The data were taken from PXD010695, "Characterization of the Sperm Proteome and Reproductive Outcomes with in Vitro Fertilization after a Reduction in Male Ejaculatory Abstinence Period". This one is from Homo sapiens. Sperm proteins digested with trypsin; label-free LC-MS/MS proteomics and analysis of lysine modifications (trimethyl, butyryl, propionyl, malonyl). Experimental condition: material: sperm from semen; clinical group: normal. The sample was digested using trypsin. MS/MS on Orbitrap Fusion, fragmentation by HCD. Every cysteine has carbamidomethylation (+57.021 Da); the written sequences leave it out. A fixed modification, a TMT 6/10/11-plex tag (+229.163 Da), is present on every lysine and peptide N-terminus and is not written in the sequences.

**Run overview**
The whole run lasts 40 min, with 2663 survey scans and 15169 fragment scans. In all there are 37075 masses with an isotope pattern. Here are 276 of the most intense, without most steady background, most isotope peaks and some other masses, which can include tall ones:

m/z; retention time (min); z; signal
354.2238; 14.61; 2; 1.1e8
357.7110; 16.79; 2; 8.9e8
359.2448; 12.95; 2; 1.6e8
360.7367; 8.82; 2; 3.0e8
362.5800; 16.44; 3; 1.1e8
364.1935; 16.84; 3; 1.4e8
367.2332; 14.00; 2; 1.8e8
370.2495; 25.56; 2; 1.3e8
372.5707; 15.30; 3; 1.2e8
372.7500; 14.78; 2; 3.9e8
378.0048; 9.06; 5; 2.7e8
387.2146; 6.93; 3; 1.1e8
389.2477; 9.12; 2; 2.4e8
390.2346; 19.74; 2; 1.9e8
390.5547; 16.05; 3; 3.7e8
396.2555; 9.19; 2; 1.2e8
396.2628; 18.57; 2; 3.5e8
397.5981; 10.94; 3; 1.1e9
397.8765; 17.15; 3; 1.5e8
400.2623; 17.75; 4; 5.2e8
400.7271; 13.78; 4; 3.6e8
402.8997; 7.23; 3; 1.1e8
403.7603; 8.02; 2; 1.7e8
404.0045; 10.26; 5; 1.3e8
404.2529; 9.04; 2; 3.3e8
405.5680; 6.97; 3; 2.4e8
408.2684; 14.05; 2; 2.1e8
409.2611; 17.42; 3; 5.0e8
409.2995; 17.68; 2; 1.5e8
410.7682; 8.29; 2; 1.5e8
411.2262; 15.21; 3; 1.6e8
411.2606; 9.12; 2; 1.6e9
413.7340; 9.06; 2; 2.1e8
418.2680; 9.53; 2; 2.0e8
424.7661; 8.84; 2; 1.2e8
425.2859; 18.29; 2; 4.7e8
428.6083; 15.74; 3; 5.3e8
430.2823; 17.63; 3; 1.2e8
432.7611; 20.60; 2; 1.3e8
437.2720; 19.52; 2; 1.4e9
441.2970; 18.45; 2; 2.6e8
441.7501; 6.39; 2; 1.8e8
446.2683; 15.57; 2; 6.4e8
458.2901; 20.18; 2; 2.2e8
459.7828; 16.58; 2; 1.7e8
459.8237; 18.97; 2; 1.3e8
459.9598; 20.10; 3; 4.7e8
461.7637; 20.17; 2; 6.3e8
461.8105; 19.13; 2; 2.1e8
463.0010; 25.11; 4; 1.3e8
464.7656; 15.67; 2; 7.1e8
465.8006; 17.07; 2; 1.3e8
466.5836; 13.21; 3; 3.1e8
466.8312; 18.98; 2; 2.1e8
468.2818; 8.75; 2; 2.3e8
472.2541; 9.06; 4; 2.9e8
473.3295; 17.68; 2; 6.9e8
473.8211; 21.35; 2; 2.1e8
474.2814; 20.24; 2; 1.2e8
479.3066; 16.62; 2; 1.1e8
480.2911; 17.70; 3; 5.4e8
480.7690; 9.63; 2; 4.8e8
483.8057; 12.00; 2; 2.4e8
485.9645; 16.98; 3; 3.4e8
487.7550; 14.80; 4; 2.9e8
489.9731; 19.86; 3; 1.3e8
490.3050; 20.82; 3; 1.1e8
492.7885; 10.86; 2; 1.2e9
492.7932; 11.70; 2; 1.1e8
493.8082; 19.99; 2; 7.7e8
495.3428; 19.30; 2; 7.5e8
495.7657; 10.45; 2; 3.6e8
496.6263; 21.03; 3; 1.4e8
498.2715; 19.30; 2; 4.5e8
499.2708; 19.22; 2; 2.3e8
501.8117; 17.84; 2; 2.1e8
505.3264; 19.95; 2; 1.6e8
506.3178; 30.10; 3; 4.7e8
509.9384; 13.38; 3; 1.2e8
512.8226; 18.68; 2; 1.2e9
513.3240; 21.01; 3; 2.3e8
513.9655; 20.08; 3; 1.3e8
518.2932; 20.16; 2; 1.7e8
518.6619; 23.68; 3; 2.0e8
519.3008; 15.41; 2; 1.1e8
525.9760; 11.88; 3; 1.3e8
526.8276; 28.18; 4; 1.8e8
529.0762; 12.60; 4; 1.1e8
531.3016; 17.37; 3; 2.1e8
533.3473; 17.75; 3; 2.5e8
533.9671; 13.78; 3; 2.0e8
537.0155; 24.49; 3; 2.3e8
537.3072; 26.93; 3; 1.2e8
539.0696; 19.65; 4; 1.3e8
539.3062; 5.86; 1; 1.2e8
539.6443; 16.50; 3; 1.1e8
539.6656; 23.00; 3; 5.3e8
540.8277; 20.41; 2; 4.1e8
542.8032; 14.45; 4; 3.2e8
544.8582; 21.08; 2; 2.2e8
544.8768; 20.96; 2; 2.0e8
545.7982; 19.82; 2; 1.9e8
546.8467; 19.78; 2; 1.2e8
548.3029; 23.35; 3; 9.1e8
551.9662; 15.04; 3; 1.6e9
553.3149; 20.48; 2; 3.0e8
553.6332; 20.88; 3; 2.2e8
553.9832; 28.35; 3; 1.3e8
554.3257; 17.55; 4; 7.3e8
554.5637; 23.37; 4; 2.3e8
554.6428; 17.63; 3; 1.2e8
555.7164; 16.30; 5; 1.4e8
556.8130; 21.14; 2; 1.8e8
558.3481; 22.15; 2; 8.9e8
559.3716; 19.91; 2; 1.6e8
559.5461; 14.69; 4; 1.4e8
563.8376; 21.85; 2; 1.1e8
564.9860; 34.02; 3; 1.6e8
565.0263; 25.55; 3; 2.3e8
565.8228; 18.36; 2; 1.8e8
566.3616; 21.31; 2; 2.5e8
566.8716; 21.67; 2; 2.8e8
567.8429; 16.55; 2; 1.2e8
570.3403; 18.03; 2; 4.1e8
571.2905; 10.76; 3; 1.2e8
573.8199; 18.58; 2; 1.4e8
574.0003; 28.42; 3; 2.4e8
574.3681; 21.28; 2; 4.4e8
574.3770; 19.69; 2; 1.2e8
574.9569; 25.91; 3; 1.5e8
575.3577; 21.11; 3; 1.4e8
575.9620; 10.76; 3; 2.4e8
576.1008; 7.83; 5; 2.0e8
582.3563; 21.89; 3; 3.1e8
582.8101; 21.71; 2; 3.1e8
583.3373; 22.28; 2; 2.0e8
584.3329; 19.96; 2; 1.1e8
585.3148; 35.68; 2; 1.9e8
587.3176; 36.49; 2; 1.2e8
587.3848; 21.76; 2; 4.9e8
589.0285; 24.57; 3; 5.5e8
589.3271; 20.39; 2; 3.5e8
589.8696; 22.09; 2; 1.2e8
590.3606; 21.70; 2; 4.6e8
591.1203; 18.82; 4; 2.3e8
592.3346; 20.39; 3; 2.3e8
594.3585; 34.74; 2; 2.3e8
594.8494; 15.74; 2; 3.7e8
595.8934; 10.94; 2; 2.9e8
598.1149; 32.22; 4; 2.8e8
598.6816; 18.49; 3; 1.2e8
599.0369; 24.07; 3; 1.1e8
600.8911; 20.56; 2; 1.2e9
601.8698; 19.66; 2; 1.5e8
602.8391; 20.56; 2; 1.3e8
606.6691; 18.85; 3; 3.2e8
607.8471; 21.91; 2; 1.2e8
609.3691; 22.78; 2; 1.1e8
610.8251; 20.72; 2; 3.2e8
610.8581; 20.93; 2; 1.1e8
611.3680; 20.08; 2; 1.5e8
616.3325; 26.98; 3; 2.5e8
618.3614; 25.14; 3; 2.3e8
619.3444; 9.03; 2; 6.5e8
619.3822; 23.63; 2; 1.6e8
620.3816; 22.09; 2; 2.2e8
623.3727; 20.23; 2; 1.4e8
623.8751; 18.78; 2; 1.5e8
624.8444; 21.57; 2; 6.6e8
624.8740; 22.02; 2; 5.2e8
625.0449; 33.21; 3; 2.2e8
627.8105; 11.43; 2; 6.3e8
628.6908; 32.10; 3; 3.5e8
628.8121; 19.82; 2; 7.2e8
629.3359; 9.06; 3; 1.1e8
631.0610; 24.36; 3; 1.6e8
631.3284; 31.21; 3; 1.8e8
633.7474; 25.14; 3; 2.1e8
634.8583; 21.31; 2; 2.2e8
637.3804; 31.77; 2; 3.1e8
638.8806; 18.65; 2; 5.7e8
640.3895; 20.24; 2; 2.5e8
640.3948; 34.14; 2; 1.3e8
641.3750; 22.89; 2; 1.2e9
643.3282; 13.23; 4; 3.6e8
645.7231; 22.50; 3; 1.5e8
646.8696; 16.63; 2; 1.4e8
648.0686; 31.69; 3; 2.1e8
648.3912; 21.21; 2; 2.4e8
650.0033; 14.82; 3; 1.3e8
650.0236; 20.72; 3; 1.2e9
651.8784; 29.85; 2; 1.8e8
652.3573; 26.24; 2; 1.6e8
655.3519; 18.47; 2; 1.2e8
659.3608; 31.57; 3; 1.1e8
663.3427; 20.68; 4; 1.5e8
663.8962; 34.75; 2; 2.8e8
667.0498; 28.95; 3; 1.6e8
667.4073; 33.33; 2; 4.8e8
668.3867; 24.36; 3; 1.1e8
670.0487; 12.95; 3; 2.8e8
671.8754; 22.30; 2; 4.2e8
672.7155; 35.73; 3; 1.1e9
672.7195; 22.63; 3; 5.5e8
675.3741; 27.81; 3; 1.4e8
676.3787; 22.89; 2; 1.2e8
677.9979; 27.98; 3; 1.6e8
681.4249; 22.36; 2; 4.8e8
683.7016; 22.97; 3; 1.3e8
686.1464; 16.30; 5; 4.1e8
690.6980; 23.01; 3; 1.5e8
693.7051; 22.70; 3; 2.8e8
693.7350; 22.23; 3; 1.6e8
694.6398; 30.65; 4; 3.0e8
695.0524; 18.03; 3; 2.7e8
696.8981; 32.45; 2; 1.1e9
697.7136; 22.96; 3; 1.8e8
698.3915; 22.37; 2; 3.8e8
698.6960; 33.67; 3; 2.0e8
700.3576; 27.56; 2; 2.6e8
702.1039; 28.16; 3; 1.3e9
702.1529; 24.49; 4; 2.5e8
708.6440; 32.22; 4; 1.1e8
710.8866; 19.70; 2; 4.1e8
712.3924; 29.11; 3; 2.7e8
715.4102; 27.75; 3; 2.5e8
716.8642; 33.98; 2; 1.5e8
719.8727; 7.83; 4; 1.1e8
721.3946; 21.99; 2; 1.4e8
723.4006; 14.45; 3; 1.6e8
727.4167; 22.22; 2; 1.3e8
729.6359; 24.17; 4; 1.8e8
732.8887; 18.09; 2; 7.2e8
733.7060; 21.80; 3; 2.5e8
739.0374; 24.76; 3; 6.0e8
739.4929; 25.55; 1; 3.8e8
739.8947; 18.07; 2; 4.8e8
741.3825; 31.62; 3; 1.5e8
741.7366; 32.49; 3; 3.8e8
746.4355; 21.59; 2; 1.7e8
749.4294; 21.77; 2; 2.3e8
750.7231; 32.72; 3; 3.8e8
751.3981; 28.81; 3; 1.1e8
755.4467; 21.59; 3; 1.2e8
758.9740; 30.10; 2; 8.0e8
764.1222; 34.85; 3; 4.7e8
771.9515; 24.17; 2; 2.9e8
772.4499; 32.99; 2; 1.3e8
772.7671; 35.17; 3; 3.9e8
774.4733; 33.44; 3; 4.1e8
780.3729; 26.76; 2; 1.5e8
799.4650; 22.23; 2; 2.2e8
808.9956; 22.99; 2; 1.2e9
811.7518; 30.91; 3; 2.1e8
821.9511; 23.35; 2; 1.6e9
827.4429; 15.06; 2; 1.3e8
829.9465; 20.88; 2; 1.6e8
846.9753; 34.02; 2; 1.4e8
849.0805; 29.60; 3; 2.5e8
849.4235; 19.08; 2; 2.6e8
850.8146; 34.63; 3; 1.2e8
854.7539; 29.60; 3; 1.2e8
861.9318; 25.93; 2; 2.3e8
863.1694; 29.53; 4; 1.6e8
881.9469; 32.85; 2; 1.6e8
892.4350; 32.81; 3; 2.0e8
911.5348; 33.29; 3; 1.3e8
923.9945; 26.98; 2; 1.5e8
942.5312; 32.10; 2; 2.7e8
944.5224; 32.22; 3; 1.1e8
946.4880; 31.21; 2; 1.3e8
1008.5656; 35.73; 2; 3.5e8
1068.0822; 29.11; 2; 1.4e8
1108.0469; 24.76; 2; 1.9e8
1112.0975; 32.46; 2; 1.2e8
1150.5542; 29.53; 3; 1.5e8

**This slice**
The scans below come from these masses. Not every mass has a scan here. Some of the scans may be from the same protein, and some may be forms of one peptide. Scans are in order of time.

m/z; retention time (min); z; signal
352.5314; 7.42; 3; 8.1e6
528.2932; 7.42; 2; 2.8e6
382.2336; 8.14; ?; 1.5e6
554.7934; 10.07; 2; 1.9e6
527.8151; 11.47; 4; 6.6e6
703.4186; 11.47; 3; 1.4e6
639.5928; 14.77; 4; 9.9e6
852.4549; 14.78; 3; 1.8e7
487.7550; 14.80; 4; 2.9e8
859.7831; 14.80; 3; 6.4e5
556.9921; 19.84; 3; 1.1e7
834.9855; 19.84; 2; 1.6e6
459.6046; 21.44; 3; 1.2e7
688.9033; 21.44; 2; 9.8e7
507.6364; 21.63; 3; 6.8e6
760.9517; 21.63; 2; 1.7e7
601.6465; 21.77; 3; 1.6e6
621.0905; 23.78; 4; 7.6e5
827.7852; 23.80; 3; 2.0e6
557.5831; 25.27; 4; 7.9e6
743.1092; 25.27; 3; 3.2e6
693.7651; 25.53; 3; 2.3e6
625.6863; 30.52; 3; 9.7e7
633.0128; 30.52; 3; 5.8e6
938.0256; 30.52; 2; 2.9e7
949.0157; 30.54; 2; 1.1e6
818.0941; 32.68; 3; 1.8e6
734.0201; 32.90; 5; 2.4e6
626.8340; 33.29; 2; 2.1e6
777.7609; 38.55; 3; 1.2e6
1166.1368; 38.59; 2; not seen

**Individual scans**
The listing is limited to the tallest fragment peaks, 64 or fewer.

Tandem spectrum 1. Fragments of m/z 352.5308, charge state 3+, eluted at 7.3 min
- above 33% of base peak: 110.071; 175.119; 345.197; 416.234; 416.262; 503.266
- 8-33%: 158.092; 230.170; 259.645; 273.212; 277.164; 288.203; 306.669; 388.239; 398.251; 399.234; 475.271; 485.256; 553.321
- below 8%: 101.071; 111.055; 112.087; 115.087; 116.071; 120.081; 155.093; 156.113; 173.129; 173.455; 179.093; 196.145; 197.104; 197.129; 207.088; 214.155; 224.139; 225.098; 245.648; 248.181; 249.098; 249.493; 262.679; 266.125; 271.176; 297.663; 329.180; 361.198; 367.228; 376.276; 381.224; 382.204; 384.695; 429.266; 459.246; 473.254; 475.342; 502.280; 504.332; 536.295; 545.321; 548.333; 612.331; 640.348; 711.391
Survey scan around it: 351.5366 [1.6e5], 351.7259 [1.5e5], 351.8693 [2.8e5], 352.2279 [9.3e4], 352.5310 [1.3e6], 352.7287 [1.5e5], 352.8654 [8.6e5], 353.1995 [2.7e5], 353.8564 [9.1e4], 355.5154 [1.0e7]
Best hit: DASHQIR (firm)
From: Tektin-2 (TEKT2, Q9UIF3)
Peaks accounted for: 110.07 -> H immonium; 503.27 -> b_3; 345.20 -> b_1; 416.26 -> y_3; 416.23 -> b_2; 175.12 -> y_1; 475.27 -> a_3; 388.24 -> a_2; 288.20 -> y_2; 485.26 -> b_3-H2O; 158.09 -> y_1-NH3; 399.23 -> y_3-NH3; 230.17 -> whole tag; 553.32 -> y_4; 277.16 -> y_4²⁺; 398.25 -> y_3-H2O; 266.13 -> internal HQ; 101.07 -> Q immonium; 112.09 -> R-NH3 immonium; 271.18 -> y_2-NH3; 640.35 -> y_5; 225.10 -> internal SH; 536.30 -> y_4-NH3; 711.39 -> y_6; 384.70 -> b_5²⁺; 197.10 -> internal SH-CO; 207.09 -> internal SH-H2O

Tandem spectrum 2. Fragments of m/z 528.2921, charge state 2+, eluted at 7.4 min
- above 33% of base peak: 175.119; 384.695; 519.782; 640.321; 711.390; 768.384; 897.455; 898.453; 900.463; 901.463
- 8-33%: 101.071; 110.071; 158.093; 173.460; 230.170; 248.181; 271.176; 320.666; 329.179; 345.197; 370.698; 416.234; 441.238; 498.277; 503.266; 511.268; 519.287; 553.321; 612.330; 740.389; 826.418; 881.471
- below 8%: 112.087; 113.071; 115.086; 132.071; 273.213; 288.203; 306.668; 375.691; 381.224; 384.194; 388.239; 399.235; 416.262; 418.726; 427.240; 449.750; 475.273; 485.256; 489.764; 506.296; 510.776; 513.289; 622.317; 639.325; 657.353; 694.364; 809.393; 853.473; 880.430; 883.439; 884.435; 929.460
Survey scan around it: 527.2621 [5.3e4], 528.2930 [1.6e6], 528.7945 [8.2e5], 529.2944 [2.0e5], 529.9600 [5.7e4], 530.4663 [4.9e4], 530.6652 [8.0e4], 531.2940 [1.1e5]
Same neutral mass as scan 1, at another charge and at about the same time. Shared peaks include scan 1's b_2, b_3, b_5²⁺, y_1, y_2, y_3, y_4 and y_6.
Best hit: DASHQIR (firm)
From: Tektin-2 (TEKT2, Q9UIF3)
Peaks accounted for: 384.70 -> b_5²⁺; 711.39 -> y_6; 175.12 -> y_1; 519.78 -> precursor-NH3²⁺; 768.38 -> b_5; 640.32 -> b_4; 345.20 -> b_1; 519.29 -> precursor-H2O²⁺; 881.47 -> b_6; 503.27 -> b_3; 230.17 -> whole tag; 441.24 -> b_6²⁺; 612.33 -> a_4; 320.67 -> b_4²⁺; 553.32 -> y_4; 271.18 -> y_2-NH3; 740.39 -> a_5; 416.23 -> b_2; 158.09 -> y_1-NH3; 101.07 -> Q immonium; 110.07 -> H immonium; 288.20 -> y_2; 416.26 -> y_3; 853.47 -> a_6; 388.24 -> a_2; 399.24 -> y_3-NH3; 694.36 -> y_6-NH3; 622.32 -> b_4-H2O; 485.26 -> b_3-H2O; 375.69 -> b_5-H2O²⁺; 112.09 -> R-NH3 immonium; 475.27 -> a_3

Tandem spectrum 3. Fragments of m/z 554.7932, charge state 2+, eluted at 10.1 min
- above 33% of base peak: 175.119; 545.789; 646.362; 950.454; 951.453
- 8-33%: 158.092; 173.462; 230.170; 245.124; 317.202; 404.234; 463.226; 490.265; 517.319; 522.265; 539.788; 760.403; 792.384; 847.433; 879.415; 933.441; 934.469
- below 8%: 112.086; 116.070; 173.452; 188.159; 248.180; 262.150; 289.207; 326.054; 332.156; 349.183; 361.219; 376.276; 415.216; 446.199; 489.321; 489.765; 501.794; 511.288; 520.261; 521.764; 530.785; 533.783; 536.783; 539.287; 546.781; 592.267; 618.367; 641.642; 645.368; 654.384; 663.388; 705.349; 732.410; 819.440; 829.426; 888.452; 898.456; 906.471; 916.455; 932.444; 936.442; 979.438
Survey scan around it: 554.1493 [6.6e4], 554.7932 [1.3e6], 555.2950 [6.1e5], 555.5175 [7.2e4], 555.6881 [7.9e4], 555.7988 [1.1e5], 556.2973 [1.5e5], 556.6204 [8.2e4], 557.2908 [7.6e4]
Best hit: SSLENSSR (firm)
From: Tetratricopeptide repeat protein 39A (TTC39A, Q5SRH9)
Peaks accounted for: 646.36 -> b_4; 545.79 -> precursor-H2O²⁺; 175.12 -> y_1; 230.17 -> whole tag; 760.40 -> b_5; 463.23 -> y_4; 517.32 -> b_3; 847.43 -> b_6; 792.38 -> y_7; 934.47 -> b_7; 317.20 -> b_1; 158.09 -> y_1-NH3; 245.12 -> y_2-NH3; 404.23 -> b_2; 262.15 -> y_2; 829.43 -> b_6-H2O; 489.32 -> a_3; 446.20 -> y_4-NH3; 916.46 -> b_7-H2O; 618.37 -> a_4; 819.44 -> a_6; 906.47 -> a_7; 289.21 -> a_1; 705.35 -> y_6; 332.16 -> y_3-NH3; 112.09 -> R-NH3 immonium; 592.27 -> y_5; 732.41 -> a_5; 349.18 -> y_3

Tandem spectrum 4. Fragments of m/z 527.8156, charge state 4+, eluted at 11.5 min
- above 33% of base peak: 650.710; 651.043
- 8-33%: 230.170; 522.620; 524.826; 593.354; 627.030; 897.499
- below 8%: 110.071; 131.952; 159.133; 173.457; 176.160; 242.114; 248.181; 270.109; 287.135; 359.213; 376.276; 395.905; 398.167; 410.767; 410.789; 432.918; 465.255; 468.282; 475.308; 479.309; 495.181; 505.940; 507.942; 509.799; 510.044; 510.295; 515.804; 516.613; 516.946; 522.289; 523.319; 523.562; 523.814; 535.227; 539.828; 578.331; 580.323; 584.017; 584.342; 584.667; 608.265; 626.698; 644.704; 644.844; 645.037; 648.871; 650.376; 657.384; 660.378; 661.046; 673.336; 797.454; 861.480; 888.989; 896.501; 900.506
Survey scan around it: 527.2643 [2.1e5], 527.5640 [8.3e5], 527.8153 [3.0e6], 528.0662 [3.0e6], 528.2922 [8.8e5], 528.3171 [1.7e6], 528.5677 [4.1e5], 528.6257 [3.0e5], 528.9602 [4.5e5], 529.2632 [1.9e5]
Best hit: EGQEKEESKK (good)
From: 26S proteasome non-ATPase regulatory subunit 7 (PSMD7, P51665)
Peaks accounted for: 230.17 -> whole tag; 584.02 -> y_9³⁺; 523.56 -> precursor-NH3⁴⁺; 479.31 -> y_6³⁺; 523.81 -> precursor-NH3⁴⁺ isotope; 644.84 -> b_7²⁺; 475.31 -> y_4²⁺; 523.32 -> precursor-H2O⁴⁺; 376.28 -> y_1; 410.79 -> y_3²⁺; 539.83 -> y_5²⁺; 580.32 -> b_6²⁺; 673.34 -> b_4; 359.21 -> b_1; 515.80 -> b_5²⁺; 578.33 -> b_9³⁺

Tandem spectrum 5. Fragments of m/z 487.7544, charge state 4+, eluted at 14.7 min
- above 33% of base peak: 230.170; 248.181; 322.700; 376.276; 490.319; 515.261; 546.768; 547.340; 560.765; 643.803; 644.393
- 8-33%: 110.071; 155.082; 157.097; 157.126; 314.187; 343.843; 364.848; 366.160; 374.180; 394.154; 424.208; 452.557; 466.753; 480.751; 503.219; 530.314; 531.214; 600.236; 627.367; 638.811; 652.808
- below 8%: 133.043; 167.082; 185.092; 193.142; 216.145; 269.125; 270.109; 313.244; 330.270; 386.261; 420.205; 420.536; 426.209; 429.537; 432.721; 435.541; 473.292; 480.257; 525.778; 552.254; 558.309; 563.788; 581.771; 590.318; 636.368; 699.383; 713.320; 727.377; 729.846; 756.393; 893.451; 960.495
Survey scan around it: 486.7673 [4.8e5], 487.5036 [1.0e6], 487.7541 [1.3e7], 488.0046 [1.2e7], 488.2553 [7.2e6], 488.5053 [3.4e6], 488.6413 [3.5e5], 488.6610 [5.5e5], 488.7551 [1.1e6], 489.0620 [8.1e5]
Best hit: no reliable match

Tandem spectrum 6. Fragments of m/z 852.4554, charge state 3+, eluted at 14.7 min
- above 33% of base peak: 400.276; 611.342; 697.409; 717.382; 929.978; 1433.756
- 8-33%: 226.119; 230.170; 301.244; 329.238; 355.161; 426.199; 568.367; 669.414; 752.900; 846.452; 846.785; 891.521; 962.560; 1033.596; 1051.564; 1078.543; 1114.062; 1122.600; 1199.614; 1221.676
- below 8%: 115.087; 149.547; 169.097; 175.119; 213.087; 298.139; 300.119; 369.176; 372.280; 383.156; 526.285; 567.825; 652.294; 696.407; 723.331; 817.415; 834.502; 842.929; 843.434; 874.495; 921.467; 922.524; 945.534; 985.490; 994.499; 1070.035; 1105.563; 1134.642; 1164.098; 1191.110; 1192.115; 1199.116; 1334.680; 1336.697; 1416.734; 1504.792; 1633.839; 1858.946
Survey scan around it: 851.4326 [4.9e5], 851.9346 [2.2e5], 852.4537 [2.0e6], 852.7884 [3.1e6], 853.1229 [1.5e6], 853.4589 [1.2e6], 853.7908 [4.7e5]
Best hit: VAPAEPQEAPDSTAAGGSASKR (firm)
From: Triokinase/FMN cyclase (TKFC, Q3LXA3)
Peaks accounted for: 697.41 -> b_5; 929.98 -> y_17²⁺; 400.28 -> b_2; 717.38 -> y_13²⁺; 1433.76 -> y_13; 611.34 -> y_11²⁺; 329.24 -> b_1; 1078.54 -> y_20²⁺; 1122.60 -> b_9; 355.16 -> internal EPQ; 752.90 -> y_14²⁺; 230.17 -> whole tag; 226.12 -> internal PQ; 1051.56 -> b_8; 846.79 -> precursor-NH3³⁺; 891.52 -> y_7; 962.56 -> y_8; 568.37 -> b_4; 1114.06 -> y_21²⁺; 301.24 -> a_1; 1033.60 -> y_9; 1221.68 -> y_11; 426.20 -> internal AEPQ; 846.45 -> precursor-H2O³⁺; 669.41 -> a_5; 1504.79 -> y_14; 922.52 -> b_7; 1334.68 -> b_11; 175.12 -> y_1; 1336.70 -> y_12; 1134.64 -> y_10; 372.28 -> a_2; 298.14 -> internal PAE; 817.42 -> y_15²⁺; 994.50 -> y_18²⁺; 1416.73 -> y_13-NH3; 834.50 -> y_6; 1070.04 -> y_20-NH3²⁺; 874.50 -> y_7-NH3; 1105.56 -> b_9-NH3; 945.53 -> y_8-NH3; 921.47 -> y_17-NH3²⁺; 213.09 -> internal PD; 1858.95 -> y_17; 300.12 -> internal PDS; 567.83 -> y_10²⁺; 169.10 -> internal AP; 1633.84 -> y_15; 652.29 -> internal PAEPQE; 985.49 -> y_18-H2O²⁺; 369.18 -> internal APAE

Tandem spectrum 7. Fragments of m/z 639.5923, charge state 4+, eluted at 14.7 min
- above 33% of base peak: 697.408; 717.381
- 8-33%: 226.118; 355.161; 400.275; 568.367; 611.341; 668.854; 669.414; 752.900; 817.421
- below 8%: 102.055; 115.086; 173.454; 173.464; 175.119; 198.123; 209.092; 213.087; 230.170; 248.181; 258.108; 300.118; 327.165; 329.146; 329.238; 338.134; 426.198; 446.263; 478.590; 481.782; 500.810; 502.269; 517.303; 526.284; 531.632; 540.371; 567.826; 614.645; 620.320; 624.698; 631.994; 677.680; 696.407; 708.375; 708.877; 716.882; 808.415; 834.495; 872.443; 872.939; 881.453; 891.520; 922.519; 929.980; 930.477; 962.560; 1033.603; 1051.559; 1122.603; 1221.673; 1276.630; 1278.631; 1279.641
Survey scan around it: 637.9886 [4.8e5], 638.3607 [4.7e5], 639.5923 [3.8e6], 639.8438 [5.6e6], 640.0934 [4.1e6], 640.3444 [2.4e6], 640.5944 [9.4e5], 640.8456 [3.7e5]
Same neutral mass as scan 6, at another charge and at about the same time. Recurring here: scan 6's y_9, y_10²⁺, y_11, y_11²⁺, y_13²⁺, y_14²⁺, y_15²⁺ and y_17²⁺.
Best hit: VAPAEPQEAPDSTAAGGSASKR (firm)
From: Triokinase/FMN cyclase (TKFC, Q3LXA3)
Peaks accounted for: 717.38 -> y_13²⁺; 697.41 -> b_5; 611.34 -> y_11²⁺; 226.12 -> internal PQ; 752.90 -> y_14²⁺; 355.16 -> internal EPQ; 817.42 -> y_15²⁺; 400.28 -> b_2; 568.37 -> b_4; 669.41 -> a_5; 668.85 -> y_12²⁺; 478.59 -> y_13³⁺; 426.20 -> internal AEPQ; 329.24 -> b_1; 872.94 -> y_16-NH3²⁺; 620.32 -> y_17³⁺; 517.30 -> y_9²⁺; 808.42 -> y_15-H2O²⁺; 891.52 -> y_7; 962.56 -> y_8; 1122.60 -> b_9; 567.83 -> y_10²⁺; 198.12 -> internal PQ-CO; 481.78 -> y_8²⁺; 258.11 -> internal QE; 922.52 -> b_7; 930.48 -> y_17²⁺ isotope; 1051.56 -> b_8; 708.88 -> y_13-H2O²⁺ isotope; 213.09 -> internal PD; 230.17 -> whole tag; 881.45 -> y_16²⁺; 708.38 -> y_13-H2O²⁺; 929.98 -> y_17²⁺; 300.12 -> internal PDS; 540.37 -> a_4; 1033.60 -> y_9; 175.12 -> y_1; 329.15 -> internal QEA; 446.26 -> y_7²⁺; 834.50 -> y_6; 102.06 -> E immonium; 502.27 -> y_14³⁺; 1221.67 -> y_11; 872.44 -> y_16-H2O²⁺

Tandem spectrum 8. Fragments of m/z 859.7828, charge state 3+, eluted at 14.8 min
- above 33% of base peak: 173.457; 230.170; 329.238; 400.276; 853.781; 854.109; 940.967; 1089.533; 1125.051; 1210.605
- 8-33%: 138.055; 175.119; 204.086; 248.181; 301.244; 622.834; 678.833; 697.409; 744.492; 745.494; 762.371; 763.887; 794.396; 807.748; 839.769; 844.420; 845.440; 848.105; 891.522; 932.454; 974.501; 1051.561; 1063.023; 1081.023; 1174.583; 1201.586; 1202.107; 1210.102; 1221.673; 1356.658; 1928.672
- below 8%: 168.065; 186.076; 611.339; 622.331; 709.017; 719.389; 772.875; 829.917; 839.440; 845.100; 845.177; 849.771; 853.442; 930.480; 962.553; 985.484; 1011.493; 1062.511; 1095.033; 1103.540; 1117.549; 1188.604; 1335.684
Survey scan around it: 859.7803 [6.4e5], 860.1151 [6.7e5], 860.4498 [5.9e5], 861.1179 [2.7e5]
Best hit: unassigned

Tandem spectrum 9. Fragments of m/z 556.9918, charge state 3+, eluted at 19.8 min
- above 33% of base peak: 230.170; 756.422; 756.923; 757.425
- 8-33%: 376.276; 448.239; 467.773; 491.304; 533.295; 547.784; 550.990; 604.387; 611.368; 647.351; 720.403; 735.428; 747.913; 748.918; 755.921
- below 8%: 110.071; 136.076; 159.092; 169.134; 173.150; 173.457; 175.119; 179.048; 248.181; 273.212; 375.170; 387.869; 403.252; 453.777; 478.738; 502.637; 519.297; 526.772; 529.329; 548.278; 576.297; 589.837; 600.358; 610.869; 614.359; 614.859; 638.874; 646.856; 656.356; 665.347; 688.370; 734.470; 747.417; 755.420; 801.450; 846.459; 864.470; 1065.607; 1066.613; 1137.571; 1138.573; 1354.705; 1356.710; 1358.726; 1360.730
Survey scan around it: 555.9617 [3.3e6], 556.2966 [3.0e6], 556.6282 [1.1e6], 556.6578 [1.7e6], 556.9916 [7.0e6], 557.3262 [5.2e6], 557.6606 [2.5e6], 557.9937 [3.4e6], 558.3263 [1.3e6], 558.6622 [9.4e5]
Best hit: W(+31.99)KEMLDK (good)
From: Tektin-2 (TEKT2, Q9UIF3)
Peaks accounted for: 230.17 -> whole tag; 611.37 -> y_6²⁺; 376.28 -> y_1; 647.35 -> b_6²⁺; 448.24 -> b_1; 467.77 -> b_3²⁺; 533.30 -> b_4²⁺; 550.99 -> precursor-H2O³⁺; 735.43 -> y_4; 491.30 -> y_2; 604.39 -> y_3; 864.47 -> y_5; 403.25 -> b_2²⁺; 589.84 -> b_5²⁺; 159.09 -> W immonium; 846.46 -> y_5-H2O

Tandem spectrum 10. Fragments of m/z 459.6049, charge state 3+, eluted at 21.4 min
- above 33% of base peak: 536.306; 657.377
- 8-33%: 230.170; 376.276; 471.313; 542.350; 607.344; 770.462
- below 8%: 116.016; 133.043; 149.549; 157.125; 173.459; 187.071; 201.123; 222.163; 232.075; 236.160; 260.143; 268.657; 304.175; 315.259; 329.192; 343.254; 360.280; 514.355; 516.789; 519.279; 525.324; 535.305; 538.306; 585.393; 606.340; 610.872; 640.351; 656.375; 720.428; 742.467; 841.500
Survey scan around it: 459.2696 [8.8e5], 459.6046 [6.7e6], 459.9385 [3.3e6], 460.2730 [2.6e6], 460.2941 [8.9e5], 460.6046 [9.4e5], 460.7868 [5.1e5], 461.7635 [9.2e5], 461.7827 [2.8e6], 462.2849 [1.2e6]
Best hit: LQADIACK (firm)
From: Tektin-2 (TEKT2, Q9UIF3)
Peaks accounted for: 657.38 -> b_4; 536.31 -> y_2; 607.34 -> y_3; 376.28 -> y_1; 471.31 -> b_2; 770.46 -> b_5; 542.35 -> b_3; 230.17 -> whole tag; 268.66 -> y_2²⁺; 343.25 -> b_1; 133.04 -> C(cam) immonium; 841.50 -> b_6; 525.32 -> b_3-NH3; 187.07 -> internal AD; 742.47 -> a_5; 260.14 -> y_2-NH3²⁺; 720.43 -> y_4; 315.26 -> a_1; 514.36 -> a_3; 519.28 -> y_2-NH3; 304.18 -> y_3²⁺; 640.35 -> b_4-NH3; 232.08 -> internal AC

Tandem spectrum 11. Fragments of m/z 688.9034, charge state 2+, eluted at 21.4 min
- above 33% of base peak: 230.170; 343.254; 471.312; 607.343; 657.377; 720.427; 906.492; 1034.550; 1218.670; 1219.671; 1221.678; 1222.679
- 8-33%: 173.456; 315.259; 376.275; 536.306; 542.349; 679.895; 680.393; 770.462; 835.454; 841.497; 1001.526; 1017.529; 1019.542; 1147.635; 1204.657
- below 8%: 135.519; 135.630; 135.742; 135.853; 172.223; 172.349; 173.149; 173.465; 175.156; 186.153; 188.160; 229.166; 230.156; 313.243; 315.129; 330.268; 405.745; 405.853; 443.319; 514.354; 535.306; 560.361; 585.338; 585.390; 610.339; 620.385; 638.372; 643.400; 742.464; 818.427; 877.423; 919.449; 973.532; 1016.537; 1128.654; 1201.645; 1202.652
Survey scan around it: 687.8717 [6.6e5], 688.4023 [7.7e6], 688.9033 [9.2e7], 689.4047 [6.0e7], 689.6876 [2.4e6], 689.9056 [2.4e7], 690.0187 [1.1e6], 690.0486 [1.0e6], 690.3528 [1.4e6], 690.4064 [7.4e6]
Same neutral mass as scan 10, at another charge and at about the same time. Shared peaks include that scan's b_3, b_4, b_5, b_6, y_1, y_2, y_3 and y_4.
Best hit: LQADIACK (firm)
From: Tektin-2 (TEKT2, Q9UIF3)
Peaks accounted for: 657.38 -> b_4; 230.17 -> whole tag; 720.43 -> y_4; 1034.55 -> y_7; 343.25 -> b_1; 607.34 -> y_3; 906.49 -> y_6; 471.31 -> b_2; 536.31 -> y_2; 770.46 -> b_5; 376.28 -> y_1; 835.45 -> y_5; 315.26 -> a_1; 841.50 -> b_6; 680.39 -> precursor-NH3²⁺; 1001.53 -> b_7; 542.35 -> b_3; 1017.53 -> y_7-NH3; 679.90 -> precursor-H2O²⁺; 1016.54 -> y_7-H2O; 443.32 -> a_2; 514.35 -> a_3; 973.53 -> a_7; 742.46 -> a_5; 818.43 -> y_5-NH3; 315.13 -> internal QAD

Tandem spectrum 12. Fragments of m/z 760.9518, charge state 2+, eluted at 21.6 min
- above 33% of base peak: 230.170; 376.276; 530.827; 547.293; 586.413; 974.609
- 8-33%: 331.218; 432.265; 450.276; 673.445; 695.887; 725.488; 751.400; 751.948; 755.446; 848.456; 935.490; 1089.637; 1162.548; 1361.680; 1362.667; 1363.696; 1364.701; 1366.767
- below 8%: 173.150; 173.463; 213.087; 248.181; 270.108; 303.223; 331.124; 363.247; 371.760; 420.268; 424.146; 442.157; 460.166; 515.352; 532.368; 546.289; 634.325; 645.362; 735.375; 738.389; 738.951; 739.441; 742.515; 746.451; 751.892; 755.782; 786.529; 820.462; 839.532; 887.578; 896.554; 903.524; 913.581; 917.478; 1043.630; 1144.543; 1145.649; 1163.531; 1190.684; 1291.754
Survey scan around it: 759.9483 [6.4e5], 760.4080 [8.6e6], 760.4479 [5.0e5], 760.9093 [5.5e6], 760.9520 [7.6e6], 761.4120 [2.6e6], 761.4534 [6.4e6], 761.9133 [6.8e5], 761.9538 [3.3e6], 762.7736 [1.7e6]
Best hit: TTN(+0.98)STLSPLK (firm)
From: Tektin-2 (TEKT2, Q9UIF3)
Peaks accounted for: 547.29 -> b_3; 974.61 -> y_7; 230.17 -> whole tag; 586.41 -> y_3; 376.28 -> y_1; 673.45 -> y_4; 751.95 -> precursor-H2O²⁺; 935.49 -> b_7; 331.22 -> b_1; 1089.64 -> y_8; 432.27 -> b_2; 848.46 -> b_6; 1190.68 -> y_9; 786.53 -> y_5; 735.38 -> b_5; 634.33 -> b_4; 887.58 -> y_6; 303.22 -> a_1; 917.48 -> b_7-H2O; 820.46 -> a_6

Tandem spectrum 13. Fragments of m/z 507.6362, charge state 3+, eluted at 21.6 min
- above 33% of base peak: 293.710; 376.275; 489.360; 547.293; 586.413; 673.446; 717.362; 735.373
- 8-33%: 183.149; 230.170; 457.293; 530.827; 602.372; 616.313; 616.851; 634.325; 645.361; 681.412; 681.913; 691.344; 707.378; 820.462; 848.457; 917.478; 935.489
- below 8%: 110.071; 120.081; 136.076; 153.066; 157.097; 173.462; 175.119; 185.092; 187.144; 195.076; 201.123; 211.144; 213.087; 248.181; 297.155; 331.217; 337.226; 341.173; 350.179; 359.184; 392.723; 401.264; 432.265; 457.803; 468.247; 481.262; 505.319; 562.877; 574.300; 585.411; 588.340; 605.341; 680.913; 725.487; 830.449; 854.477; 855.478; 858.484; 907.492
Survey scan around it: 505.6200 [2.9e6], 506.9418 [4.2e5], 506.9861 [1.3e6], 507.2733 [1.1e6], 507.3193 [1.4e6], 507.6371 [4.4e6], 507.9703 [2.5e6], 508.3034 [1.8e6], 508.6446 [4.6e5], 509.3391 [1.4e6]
Same neutral mass as scan 12, at another charge and at about the same time. Recurring here: that scan's b_3, b_4, b_5, b_6, b_7, y_1, y_3 and y_4.
Best hit: TTN(+0.98)STLSPLK (firm)
From: Tektin-2 (TEKT2, Q9UIF3)
Peaks accounted for: 586.41 -> y_3; 735.37 -> b_5; 376.28 -> y_1; 489.36 -> y_2; 293.71 -> y_3²⁺; 717.36 -> b_5-H2O; 547.29 -> b_3; 673.45 -> y_4; 634.33 -> b_4; 848.46 -> b_6; 230.17 -> whole tag; 935.49 -> b_7; 707.38 -> a_5; 616.31 -> b_4-H2O; 183.15 -> internal PL-CO; 820.46 -> a_6; 917.48 -> b_7-H2O; 432.27 -> b_2; 337.23 -> y_4²⁺; 211.14 -> internal PL; 907.49 -> a_7; 157.10 -> internal SP-CO; 185.09 -> internal SP; 331.22 -> b_1; 201.12 -> internal LS; 830.45 -> b_6-H2O

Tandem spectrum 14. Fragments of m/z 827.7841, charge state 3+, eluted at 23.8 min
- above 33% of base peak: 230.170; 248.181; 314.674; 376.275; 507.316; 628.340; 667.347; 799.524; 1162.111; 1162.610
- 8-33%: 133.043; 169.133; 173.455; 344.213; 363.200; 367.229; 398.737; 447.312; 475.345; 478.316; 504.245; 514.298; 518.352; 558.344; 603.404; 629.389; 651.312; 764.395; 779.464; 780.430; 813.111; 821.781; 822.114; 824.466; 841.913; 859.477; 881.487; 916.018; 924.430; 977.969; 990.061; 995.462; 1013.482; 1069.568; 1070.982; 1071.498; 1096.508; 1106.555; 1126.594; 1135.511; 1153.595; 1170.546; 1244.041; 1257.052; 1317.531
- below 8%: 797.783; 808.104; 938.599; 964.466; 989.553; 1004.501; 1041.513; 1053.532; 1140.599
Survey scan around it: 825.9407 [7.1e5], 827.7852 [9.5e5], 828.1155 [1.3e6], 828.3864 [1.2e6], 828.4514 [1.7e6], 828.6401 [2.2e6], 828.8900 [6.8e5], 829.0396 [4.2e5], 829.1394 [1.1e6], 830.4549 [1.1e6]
Best hit: NCFLCATVTTERPVQVK (firm)
From: Exocyst complex component 1 (EXOC1, Q9NV70)
Peaks accounted for: 376.28 -> y_1; 230.17 -> whole tag; 799.52 -> y_5; 822.11 -> precursor-NH3³⁺; 133.04 -> C(cam) immonium; 764.40 -> b_4; 478.32 -> y_6²⁺; 841.91 -> b_12²⁺; 859.48 -> y_13²⁺; 821.78 -> precursor-H2O³⁺; 344.21 -> b_1; 651.31 -> b_3; 990.06 -> y_15²⁺ isotope; 924.43 -> b_5; 1096.51 -> b_7; 779.46 -> y_12²⁺; 916.02 -> y_14²⁺; 1069.57 -> y_16²⁺; 603.40 -> y_3; 504.25 -> b_2; 995.46 -> b_6; 475.35 -> y_2; 989.55 -> y_15²⁺; 938.60 -> y_6-NH3; 1053.53 -> b_16²⁺

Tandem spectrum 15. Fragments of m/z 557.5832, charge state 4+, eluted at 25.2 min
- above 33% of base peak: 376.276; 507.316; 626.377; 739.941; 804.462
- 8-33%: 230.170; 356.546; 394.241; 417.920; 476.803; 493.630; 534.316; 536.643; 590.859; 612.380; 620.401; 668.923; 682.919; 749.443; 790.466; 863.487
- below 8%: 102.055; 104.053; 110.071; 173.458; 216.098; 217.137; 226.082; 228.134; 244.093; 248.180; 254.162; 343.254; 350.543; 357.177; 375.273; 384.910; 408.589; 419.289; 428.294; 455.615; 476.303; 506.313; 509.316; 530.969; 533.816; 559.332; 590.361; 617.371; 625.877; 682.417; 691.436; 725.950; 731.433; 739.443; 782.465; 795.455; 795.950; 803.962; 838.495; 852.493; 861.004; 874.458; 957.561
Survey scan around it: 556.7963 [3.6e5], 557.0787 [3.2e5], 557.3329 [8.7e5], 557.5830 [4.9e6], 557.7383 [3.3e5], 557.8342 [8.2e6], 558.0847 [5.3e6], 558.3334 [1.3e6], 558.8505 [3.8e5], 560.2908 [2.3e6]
Best hit: LHKN(+0.98)DIAINELMK (firm)
From: 26S proteasome non-ATPase regulatory subunit 7 (PSMD7, P51665)
Peaks accounted for: 507.32 -> y_2; 626.38 -> b_7²⁺; 376.28 -> y_1; 804.46 -> b_10²⁺; 739.94 -> b_9²⁺; 682.92 -> b_8²⁺; 534.32 -> b_5²⁺; 620.40 -> y_3; 590.86 -> b_6²⁺; 417.92 -> b_7³⁺; 476.80 -> b_4²⁺; 356.55 -> b_5³⁺; 394.24 -> b_6³⁺; 749.44 -> y_4; 230.17 -> whole tag; 863.49 -> y_5; 493.63 -> b_9³⁺; 536.64 -> b_10³⁺; 244.09 -> internal NE; 102.06 -> E immonium; 795.95 -> b_10-NH3²⁺; 226.08 -> internal NE-H2O; 419.29 -> b_3²⁺; 104.05 -> M immonium; 731.43 -> y_4-H2O; 254.16 -> y_2²⁺; 357.18 -> internal INE; 861.00 -> b_11²⁺; 343.25 -> b_1; 216.10 -> internal NE-CO; 228.13 -> internal IN; 455.62 -> b_8³⁺; 617.37 -> b_7-H2O²⁺; 110.07 -> H immonium; 852.49 -> b_11-NH3²⁺; 795.46 -> b_10-H2O²⁺

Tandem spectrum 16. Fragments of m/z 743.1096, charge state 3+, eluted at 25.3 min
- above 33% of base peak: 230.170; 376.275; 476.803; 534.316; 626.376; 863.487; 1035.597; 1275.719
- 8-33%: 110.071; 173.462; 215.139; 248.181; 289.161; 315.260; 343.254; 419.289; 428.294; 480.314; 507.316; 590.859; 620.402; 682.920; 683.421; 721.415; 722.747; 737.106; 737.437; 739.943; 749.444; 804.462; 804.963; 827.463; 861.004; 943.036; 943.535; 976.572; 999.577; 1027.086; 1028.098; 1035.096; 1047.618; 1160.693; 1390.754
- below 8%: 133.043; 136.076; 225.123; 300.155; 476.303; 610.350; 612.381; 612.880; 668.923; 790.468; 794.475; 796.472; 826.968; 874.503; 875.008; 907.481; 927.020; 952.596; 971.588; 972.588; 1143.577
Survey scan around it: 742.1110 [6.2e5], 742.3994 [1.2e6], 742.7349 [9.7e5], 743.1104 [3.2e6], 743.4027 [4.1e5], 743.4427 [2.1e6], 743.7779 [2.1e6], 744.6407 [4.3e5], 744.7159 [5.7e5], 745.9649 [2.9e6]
Same neutral mass as scan 15, in a different charge state and at about the same time. The peaks in common include scan 15's b_9²⁺, b_10²⁺, b_11²⁺, y_1, y_2, y_3, y_4 and y_5.
Best hit: LHKN(+0.98)DIAINELMK (firm)
From: 26S proteasome non-ATPase regulatory subunit 7 (PSMD7, P51665)
Peaks accounted for: 476.80 -> b_4²⁺; 534.32 -> b_5²⁺; 230.17 -> whole tag; 626.38 -> b_7²⁺; 1275.72 -> y_9; 863.49 -> y_5; 376.28 -> y_1; 737.44 -> precursor-NH3³⁺; 804.96 -> b_10²⁺ isotope; 507.32 -> y_2; 620.40 -> y_3; 1160.69 -> y_8; 804.46 -> b_10²⁺; 943.54 -> y_12²⁺ isotope; 419.29 -> b_3²⁺; 739.94 -> b_9²⁺; 343.25 -> b_1; 683.42 -> b_8²⁺ isotope; 861.00 -> b_11²⁺; 976.57 -> y_6; 749.44 -> y_4; 943.04 -> y_12²⁺; 682.92 -> b_8²⁺; 590.86 -> b_6²⁺; 110.07 -> H immonium; 737.11 -> precursor-H2O³⁺; 1047.62 -> y_7; 1390.75 -> y_10; 315.26 -> a_1; 480.31 -> b_2; 875.01 -> y_11²⁺ isotope; 300.16 -> internal DIA; 952.60 -> b_4; 610.35 -> internal HKN(+0.98); 874.50 -> y_11²⁺

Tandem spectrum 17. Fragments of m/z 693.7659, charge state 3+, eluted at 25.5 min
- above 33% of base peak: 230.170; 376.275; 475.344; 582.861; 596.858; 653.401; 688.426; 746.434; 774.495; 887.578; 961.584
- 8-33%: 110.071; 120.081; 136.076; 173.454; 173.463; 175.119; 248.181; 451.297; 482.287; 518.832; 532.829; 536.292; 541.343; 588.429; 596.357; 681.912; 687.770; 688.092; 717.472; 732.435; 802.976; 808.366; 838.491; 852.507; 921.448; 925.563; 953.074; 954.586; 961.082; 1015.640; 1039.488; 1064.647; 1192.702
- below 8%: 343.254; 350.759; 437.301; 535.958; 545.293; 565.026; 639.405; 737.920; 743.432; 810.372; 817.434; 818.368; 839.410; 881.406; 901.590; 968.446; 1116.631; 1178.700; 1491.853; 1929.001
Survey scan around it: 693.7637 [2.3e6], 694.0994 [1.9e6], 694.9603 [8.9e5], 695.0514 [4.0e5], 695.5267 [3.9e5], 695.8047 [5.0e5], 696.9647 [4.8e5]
Best hit: LKSNYQLGELVK (firm)
From: Exportin-7 (XPO7, Q9UIA9)
Peaks accounted for: 596.86 -> b_6²⁺; 774.50 -> y_5; 376.28 -> y_1; 746.43 -> b_9²⁺; 230.17 -> whole tag; 653.40 -> b_7²⁺; 688.43 -> precursor-NH3³⁺ isotope; 887.58 -> y_6; 475.34 -> y_2; 688.09 -> precursor-NH3³⁺; 588.43 -> y_3; 681.91 -> b_8²⁺; 532.83 -> b_5²⁺; 802.98 -> b_10²⁺; 451.30 -> b_4²⁺; 136.08 -> Y immonium; 717.47 -> y_4; 1192.70 -> b_6; 1064.65 -> b_5; 852.51 -> b_11²⁺; 1015.64 -> y_7; 343.25 -> b_1; 1491.85 -> b_9; 901.59 -> b_4; 350.76 -> b_2²⁺; 1178.70 -> y_8; 737.92 -> b_9-NH3²⁺

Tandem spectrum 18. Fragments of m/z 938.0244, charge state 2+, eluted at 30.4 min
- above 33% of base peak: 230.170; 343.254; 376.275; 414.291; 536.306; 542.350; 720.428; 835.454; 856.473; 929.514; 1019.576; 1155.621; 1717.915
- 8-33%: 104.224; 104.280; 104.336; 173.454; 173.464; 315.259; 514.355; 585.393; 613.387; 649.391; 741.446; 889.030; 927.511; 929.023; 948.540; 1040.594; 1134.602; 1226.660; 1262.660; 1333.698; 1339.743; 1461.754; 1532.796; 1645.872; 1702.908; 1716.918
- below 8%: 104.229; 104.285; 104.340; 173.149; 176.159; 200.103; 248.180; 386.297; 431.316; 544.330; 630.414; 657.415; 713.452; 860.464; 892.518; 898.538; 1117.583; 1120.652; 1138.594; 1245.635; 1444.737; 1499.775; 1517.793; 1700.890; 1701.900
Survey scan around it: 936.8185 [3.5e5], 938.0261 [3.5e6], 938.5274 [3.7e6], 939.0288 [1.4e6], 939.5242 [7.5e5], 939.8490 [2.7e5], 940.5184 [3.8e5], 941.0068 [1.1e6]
Best hit: LAQAQDALDALCK (firm)
From: Tektin-2 (TEKT2, Q9UIF3)
Peaks accounted for: 230.17 -> whole tag; 720.43 -> y_4; 856.47 -> b_6; 1155.62 -> b_9; 1019.58 -> y_7; 343.25 -> b_1; 542.35 -> b_3; 414.29 -> b_2; 929.51 -> precursor-NH3²⁺; 536.31 -> y_2; 376.28 -> y_1; 835.45 -> y_5; 1333.70 -> y_10; 613.39 -> b_4; 1532.80 -> y_12; 927.51 -> b_7; 1134.60 -> y_8; 315.26 -> a_1; 649.39 -> y_3; 1226.66 -> b_10; 1040.59 -> b_8; 741.45 -> b_5; 1262.66 -> y_9; 1339.74 -> b_11; 1461.75 -> y_11; 948.54 -> y_6; 929.02 -> precursor-H2O²⁺; 514.36 -> a_3; 585.39 -> a_4; 1444.74 -> y_11-NH3; 1245.64 -> y_9-NH3; 386.30 -> a_2; 1499.78 -> b_12; 1138.59 -> b_9-NH3; 713.45 -> a_5; 1117.58 -> y_8-NH3; 200.10 -> internal AQ

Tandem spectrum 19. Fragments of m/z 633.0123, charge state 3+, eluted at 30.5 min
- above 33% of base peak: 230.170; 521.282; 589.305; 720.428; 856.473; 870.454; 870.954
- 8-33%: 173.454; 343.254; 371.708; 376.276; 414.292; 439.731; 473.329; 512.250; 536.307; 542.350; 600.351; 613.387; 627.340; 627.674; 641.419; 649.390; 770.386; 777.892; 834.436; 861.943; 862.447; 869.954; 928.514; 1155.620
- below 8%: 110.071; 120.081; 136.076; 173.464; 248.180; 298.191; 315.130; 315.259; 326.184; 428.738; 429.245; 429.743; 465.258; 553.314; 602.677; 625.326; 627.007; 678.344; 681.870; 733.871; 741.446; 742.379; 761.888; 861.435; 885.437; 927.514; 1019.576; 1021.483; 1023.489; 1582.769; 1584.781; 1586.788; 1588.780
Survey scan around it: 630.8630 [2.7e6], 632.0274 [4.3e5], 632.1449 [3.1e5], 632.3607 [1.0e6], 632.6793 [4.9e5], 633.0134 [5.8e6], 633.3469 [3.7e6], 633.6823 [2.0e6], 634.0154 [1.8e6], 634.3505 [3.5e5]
Against scan 18, the neutral mass is about 21.98 Da heavier. The peaks in common include that scan's b_4, b_5, b_6, b_7, y_1, y_2, y_3 and y_4.
Best hit: LAQAQDALDALCK + a sodium ion in place of a proton (+21.982 Da) (site open) (good)
From: Tektin-2 (TEKT2, Q9UIF3)
Peaks accounted for: 230.17 -> whole tag; 521.28 -> y_7²⁺; 720.43 -> y_4; 856.47 -> b_6; 536.31 -> y_2; 376.28 -> y_1; 777.89 -> y_12²⁺; 542.35 -> b_3; 343.25 -> b_1; 627.67 -> precursor-NH3³⁺ isotope; 627.34 -> precursor-NH3³⁺; 649.39 -> y_3; 414.29 -> b_2; 613.39 -> b_4; 315.26 -> a_1; 741.45 -> b_5; 927.51 -> b_7; 678.34 -> y_10²⁺; 742.38 -> y_11²⁺; 627.01 -> precursor-H2O³⁺; 315.13 -> internal AQD

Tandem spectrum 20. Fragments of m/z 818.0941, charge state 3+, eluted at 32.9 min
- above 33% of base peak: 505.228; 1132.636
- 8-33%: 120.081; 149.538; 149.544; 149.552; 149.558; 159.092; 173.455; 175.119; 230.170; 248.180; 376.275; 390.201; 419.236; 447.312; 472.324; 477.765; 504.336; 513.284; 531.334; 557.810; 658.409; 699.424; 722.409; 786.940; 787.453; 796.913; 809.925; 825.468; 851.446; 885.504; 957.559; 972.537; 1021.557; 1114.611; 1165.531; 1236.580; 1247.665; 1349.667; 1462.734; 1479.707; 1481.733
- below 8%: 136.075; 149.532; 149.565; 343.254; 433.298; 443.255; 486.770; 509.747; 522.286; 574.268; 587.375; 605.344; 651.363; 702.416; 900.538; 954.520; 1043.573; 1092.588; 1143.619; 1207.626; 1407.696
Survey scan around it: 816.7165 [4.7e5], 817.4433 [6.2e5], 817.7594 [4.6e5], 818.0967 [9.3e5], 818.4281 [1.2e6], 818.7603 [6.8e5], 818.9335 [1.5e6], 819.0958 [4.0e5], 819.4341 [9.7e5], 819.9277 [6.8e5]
Best hit: TSLPAWSAAMDAGLEAM(+15.99)QK (firm)
From: Triokinase/FMN cyclase (TKFC, Q3LXA3)
Peaks accounted for: 376.28 -> y_1; 699.42 -> b_5; 230.17 -> whole tag; 531.33 -> b_3; 787.45 -> y_5-CH4SO; 159.09 -> W immonium; 885.50 -> b_6; 722.41 -> y_4; 1114.61 -> b_9; 504.34 -> y_2; 1021.56 -> y_7; 957.56 -> y_7-CH4SO; 851.45 -> y_5; 658.41 -> y_4-CH4SO; 972.54 -> b_7; 1462.73 -> y_12-H2O; 651.36 -> y_3; 587.38 -> y_3-CH4SO; 1043.57 -> b_8; 954.52 -> b_7-H2O; 1143.62 -> y_9-CH4SO; 1092.59 -> y_8; 1207.63 -> y_9; 900.54 -> y_6-CH4SO

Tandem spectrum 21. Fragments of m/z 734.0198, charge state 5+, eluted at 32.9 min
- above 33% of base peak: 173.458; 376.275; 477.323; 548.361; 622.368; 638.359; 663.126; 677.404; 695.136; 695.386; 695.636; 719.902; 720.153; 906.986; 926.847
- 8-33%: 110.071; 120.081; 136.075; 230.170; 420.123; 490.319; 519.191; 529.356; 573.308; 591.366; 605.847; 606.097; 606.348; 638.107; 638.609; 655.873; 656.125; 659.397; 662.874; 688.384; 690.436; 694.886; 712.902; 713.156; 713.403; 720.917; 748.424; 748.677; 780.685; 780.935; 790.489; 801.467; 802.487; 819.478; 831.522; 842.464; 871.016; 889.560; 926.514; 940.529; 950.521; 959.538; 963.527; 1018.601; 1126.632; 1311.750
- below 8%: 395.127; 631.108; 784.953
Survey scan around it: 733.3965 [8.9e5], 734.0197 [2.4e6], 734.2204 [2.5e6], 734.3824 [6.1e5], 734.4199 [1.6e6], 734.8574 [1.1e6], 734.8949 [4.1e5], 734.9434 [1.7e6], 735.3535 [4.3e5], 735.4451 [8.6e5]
Best hit: DIDVVKDPVEDELHKEVEVIEATK (firm)
From: Tektin-2 (TEKT2, Q9UIF3)
Peaks accounted for: 677.40 -> y_4; 622.37 -> b_7²⁺; 548.36 -> y_3; 376.28 -> y_1; 477.32 -> y_2; 906.99 -> b_12²⁺; 926.85 -> b_18³⁺ isotope; 230.17 -> whole tag; 842.46 -> b_11²⁺; 790.49 -> y_5; 926.51 -> b_18³⁺; 963.53 -> b_13²⁺; 573.31 -> b_3; 110.07 -> H immonium; 959.54 -> b_19³⁺; 659.40 -> y_4-H2O; 802.49 -> y_10²⁺; 1018.60 -> y_7; 871.02 -> y_11²⁺; 889.56 -> y_6; 784.95 -> b_10²⁺

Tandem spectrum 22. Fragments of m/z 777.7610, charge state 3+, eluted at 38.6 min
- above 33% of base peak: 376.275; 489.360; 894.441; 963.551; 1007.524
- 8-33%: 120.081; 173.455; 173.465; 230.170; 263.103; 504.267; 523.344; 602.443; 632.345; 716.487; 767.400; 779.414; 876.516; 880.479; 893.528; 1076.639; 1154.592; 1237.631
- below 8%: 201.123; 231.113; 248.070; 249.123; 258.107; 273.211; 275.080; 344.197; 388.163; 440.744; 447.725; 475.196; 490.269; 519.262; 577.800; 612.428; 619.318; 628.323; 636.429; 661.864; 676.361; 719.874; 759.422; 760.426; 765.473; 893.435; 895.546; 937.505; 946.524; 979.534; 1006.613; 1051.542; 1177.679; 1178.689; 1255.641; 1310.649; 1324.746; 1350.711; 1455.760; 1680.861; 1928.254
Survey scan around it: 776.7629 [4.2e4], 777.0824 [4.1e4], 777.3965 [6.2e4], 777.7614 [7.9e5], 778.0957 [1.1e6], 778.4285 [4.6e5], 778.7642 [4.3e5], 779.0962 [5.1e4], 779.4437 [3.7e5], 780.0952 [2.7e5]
Best hit: DSSLFDIFTLSCNLLK (firm)
From: Exportin-7 (XPO7, Q9UIA9)
Peaks accounted for: 894.44 -> b_6; 489.36 -> y_2; 376.28 -> y_1; 1007.52 -> b_7; 963.55 -> y_6; 632.35 -> b_4; 120.08 -> F immonium; 716.49 -> y_4; 876.52 -> y_5; 1154.59 -> b_8; 602.44 -> y_3; 1237.63 -> b_9-H2O; 779.41 -> b_5; 230.17 -> whole tag; 1076.64 -> y_7; 263.10 -> internal FD; 1255.64 -> b_9; 231.11 -> internal FT-H2O; 1178.69 -> y_8 isotope; 249.12 -> internal FT; 1177.68 -> y_8; 946.52 -> y_6-NH3; 519.26 -> b_3; 1324.75 -> y_9; 1350.71 -> b_10-H2O; 201.12 -> internal SL; 275.08 -> internal CN; 475.20 -> internal LSCN; 248.07 -> internal SC; 1455.76 -> b_11; 388.16 -> internal CNL; 979.53 -> a_7

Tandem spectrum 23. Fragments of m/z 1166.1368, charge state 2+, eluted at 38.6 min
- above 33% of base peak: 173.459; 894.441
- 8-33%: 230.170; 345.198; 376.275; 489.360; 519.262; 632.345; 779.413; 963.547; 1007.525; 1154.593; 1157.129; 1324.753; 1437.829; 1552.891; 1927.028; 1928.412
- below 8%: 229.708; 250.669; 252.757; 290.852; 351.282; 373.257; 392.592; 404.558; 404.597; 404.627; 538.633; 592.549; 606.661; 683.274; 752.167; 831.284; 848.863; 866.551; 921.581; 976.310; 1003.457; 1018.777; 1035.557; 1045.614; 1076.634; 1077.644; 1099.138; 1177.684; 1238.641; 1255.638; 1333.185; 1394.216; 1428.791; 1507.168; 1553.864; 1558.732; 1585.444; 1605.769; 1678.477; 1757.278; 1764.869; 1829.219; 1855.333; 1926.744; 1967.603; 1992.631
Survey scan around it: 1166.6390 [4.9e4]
The same neutral mass as scan 22, in a different charge state and at about the same time. Shared peaks include scan 22's b_8, b_9, y_1, y_2, y_6, y_7, y_8 and y_9.
Best hit: DSSLFDIFTLSCNLLK (firm)
From: Exportin-7 (XPO7, Q9UIA9)
Peaks accounted for: 894.44 -> b_6; 376.28 -> y_1; 230.17 -> whole tag; 1007.53 -> b_7; 963.55 -> y_6; 1437.83 -> y_10; 1324.75 -> y_9; 489.36 -> y_2; 519.26 -> b_3; 345.20 -> b_1; 1157.13 -> precursor-H2O²⁺; 779.41 -> b_5; 632.35 -> b_4; 1154.59 -> b_8; 1177.68 -> y_8; 1255.64 -> b_9; 1077.64 -> y_7 isotope; 1076.63 -> y_7

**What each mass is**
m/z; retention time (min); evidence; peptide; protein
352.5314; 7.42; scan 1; DASHQIR; TEKT2
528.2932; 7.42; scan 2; DASHQIR; TEKT2
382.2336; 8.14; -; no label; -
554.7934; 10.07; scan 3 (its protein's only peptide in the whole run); SSLENSSR; TTC39A (rests on one peptide)
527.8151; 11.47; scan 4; EGQEKEESKK; PSMD7
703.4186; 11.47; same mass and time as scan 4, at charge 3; EGQEKEESKK; PSMD7
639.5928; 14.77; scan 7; VAPAEPQEAPDSTAAGGSASKR; TKFC
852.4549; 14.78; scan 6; VAPAEPQEAPDSTAAGGSASKR; TKFC
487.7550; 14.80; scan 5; no label; -
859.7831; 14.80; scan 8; no label; -
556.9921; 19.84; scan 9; W(+31.99)KEMLDK; TEKT2
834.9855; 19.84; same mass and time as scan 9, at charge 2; W(+31.99)KEMLDK; TEKT2
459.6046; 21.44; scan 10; LQADIACK; TEKT2
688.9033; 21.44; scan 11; LQADIACK; TEKT2
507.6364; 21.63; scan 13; TTN(+0.98)STLSPLK; TEKT2
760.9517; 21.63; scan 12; TTN(+0.98)STLSPLK; TEKT2
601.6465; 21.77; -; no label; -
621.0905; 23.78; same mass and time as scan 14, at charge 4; NCFLCATVTTERPVQVK; EXOC1
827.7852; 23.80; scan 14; NCFLCATVTTERPVQVK; EXOC1
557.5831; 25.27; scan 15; LHKN(+0.98)DIAINELMK; PSMD7
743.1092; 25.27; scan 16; LHKN(+0.98)DIAINELMK; PSMD7
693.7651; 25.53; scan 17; LKSNYQLGELVK; XPO7
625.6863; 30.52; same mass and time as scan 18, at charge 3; LAQAQDALDALCK; TEKT2
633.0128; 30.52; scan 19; LAQAQDALDALCK plus a sodium ion in place of a proton (+21.982 Da), site not determined; TEKT2
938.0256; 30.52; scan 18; LAQAQDALDALCK; TEKT2
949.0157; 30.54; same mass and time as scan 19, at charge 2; LAQAQDALDALCK with a sodium ion in place of a proton (+21.982 Da); the site is not settled; TEKT2
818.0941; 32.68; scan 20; TSLPAWSAAMDAGLEAM(+15.99)QK; TKFC
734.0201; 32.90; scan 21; DIDVVKDPVEDELHKEVEVIEATK; TEKT2
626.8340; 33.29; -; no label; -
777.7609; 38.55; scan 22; DSSLFDIFTLSCNLLK; XPO7
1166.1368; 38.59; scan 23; DSSLFDIFTLSCNLLK; XPO7

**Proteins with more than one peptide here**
- Scans 1, 2, 9, 10, 11, 12, 13, 18, 19 and 21: 6 peptides of Tektin-2 (TEKT2, Q9UIF3). These scans cover residues 33-39, 74-80, 125-148, 356-368, 373-380 and 414-423 of its 430 residues.
- Scans 4, 15 and 16: 2 peptides of 26S proteasome non-ATPase regulatory subunit 7 (PSMD7, P51665). These scans cover residues 101-113 and 289-298 of its 324 residues.
- Scans 6, 7 and 20: 2 peptides of Triokinase/FMN cyclase (TKFC, Q3LXA3). These scans cover residues 352-373 and 466-484 of its 575 residues.
- Scans 17, 22 and 23: 2 peptides of Exportin-7 (XPO7, Q9UIA9). These scans cover residues 183-198 and 337-348 of its 1087 residues.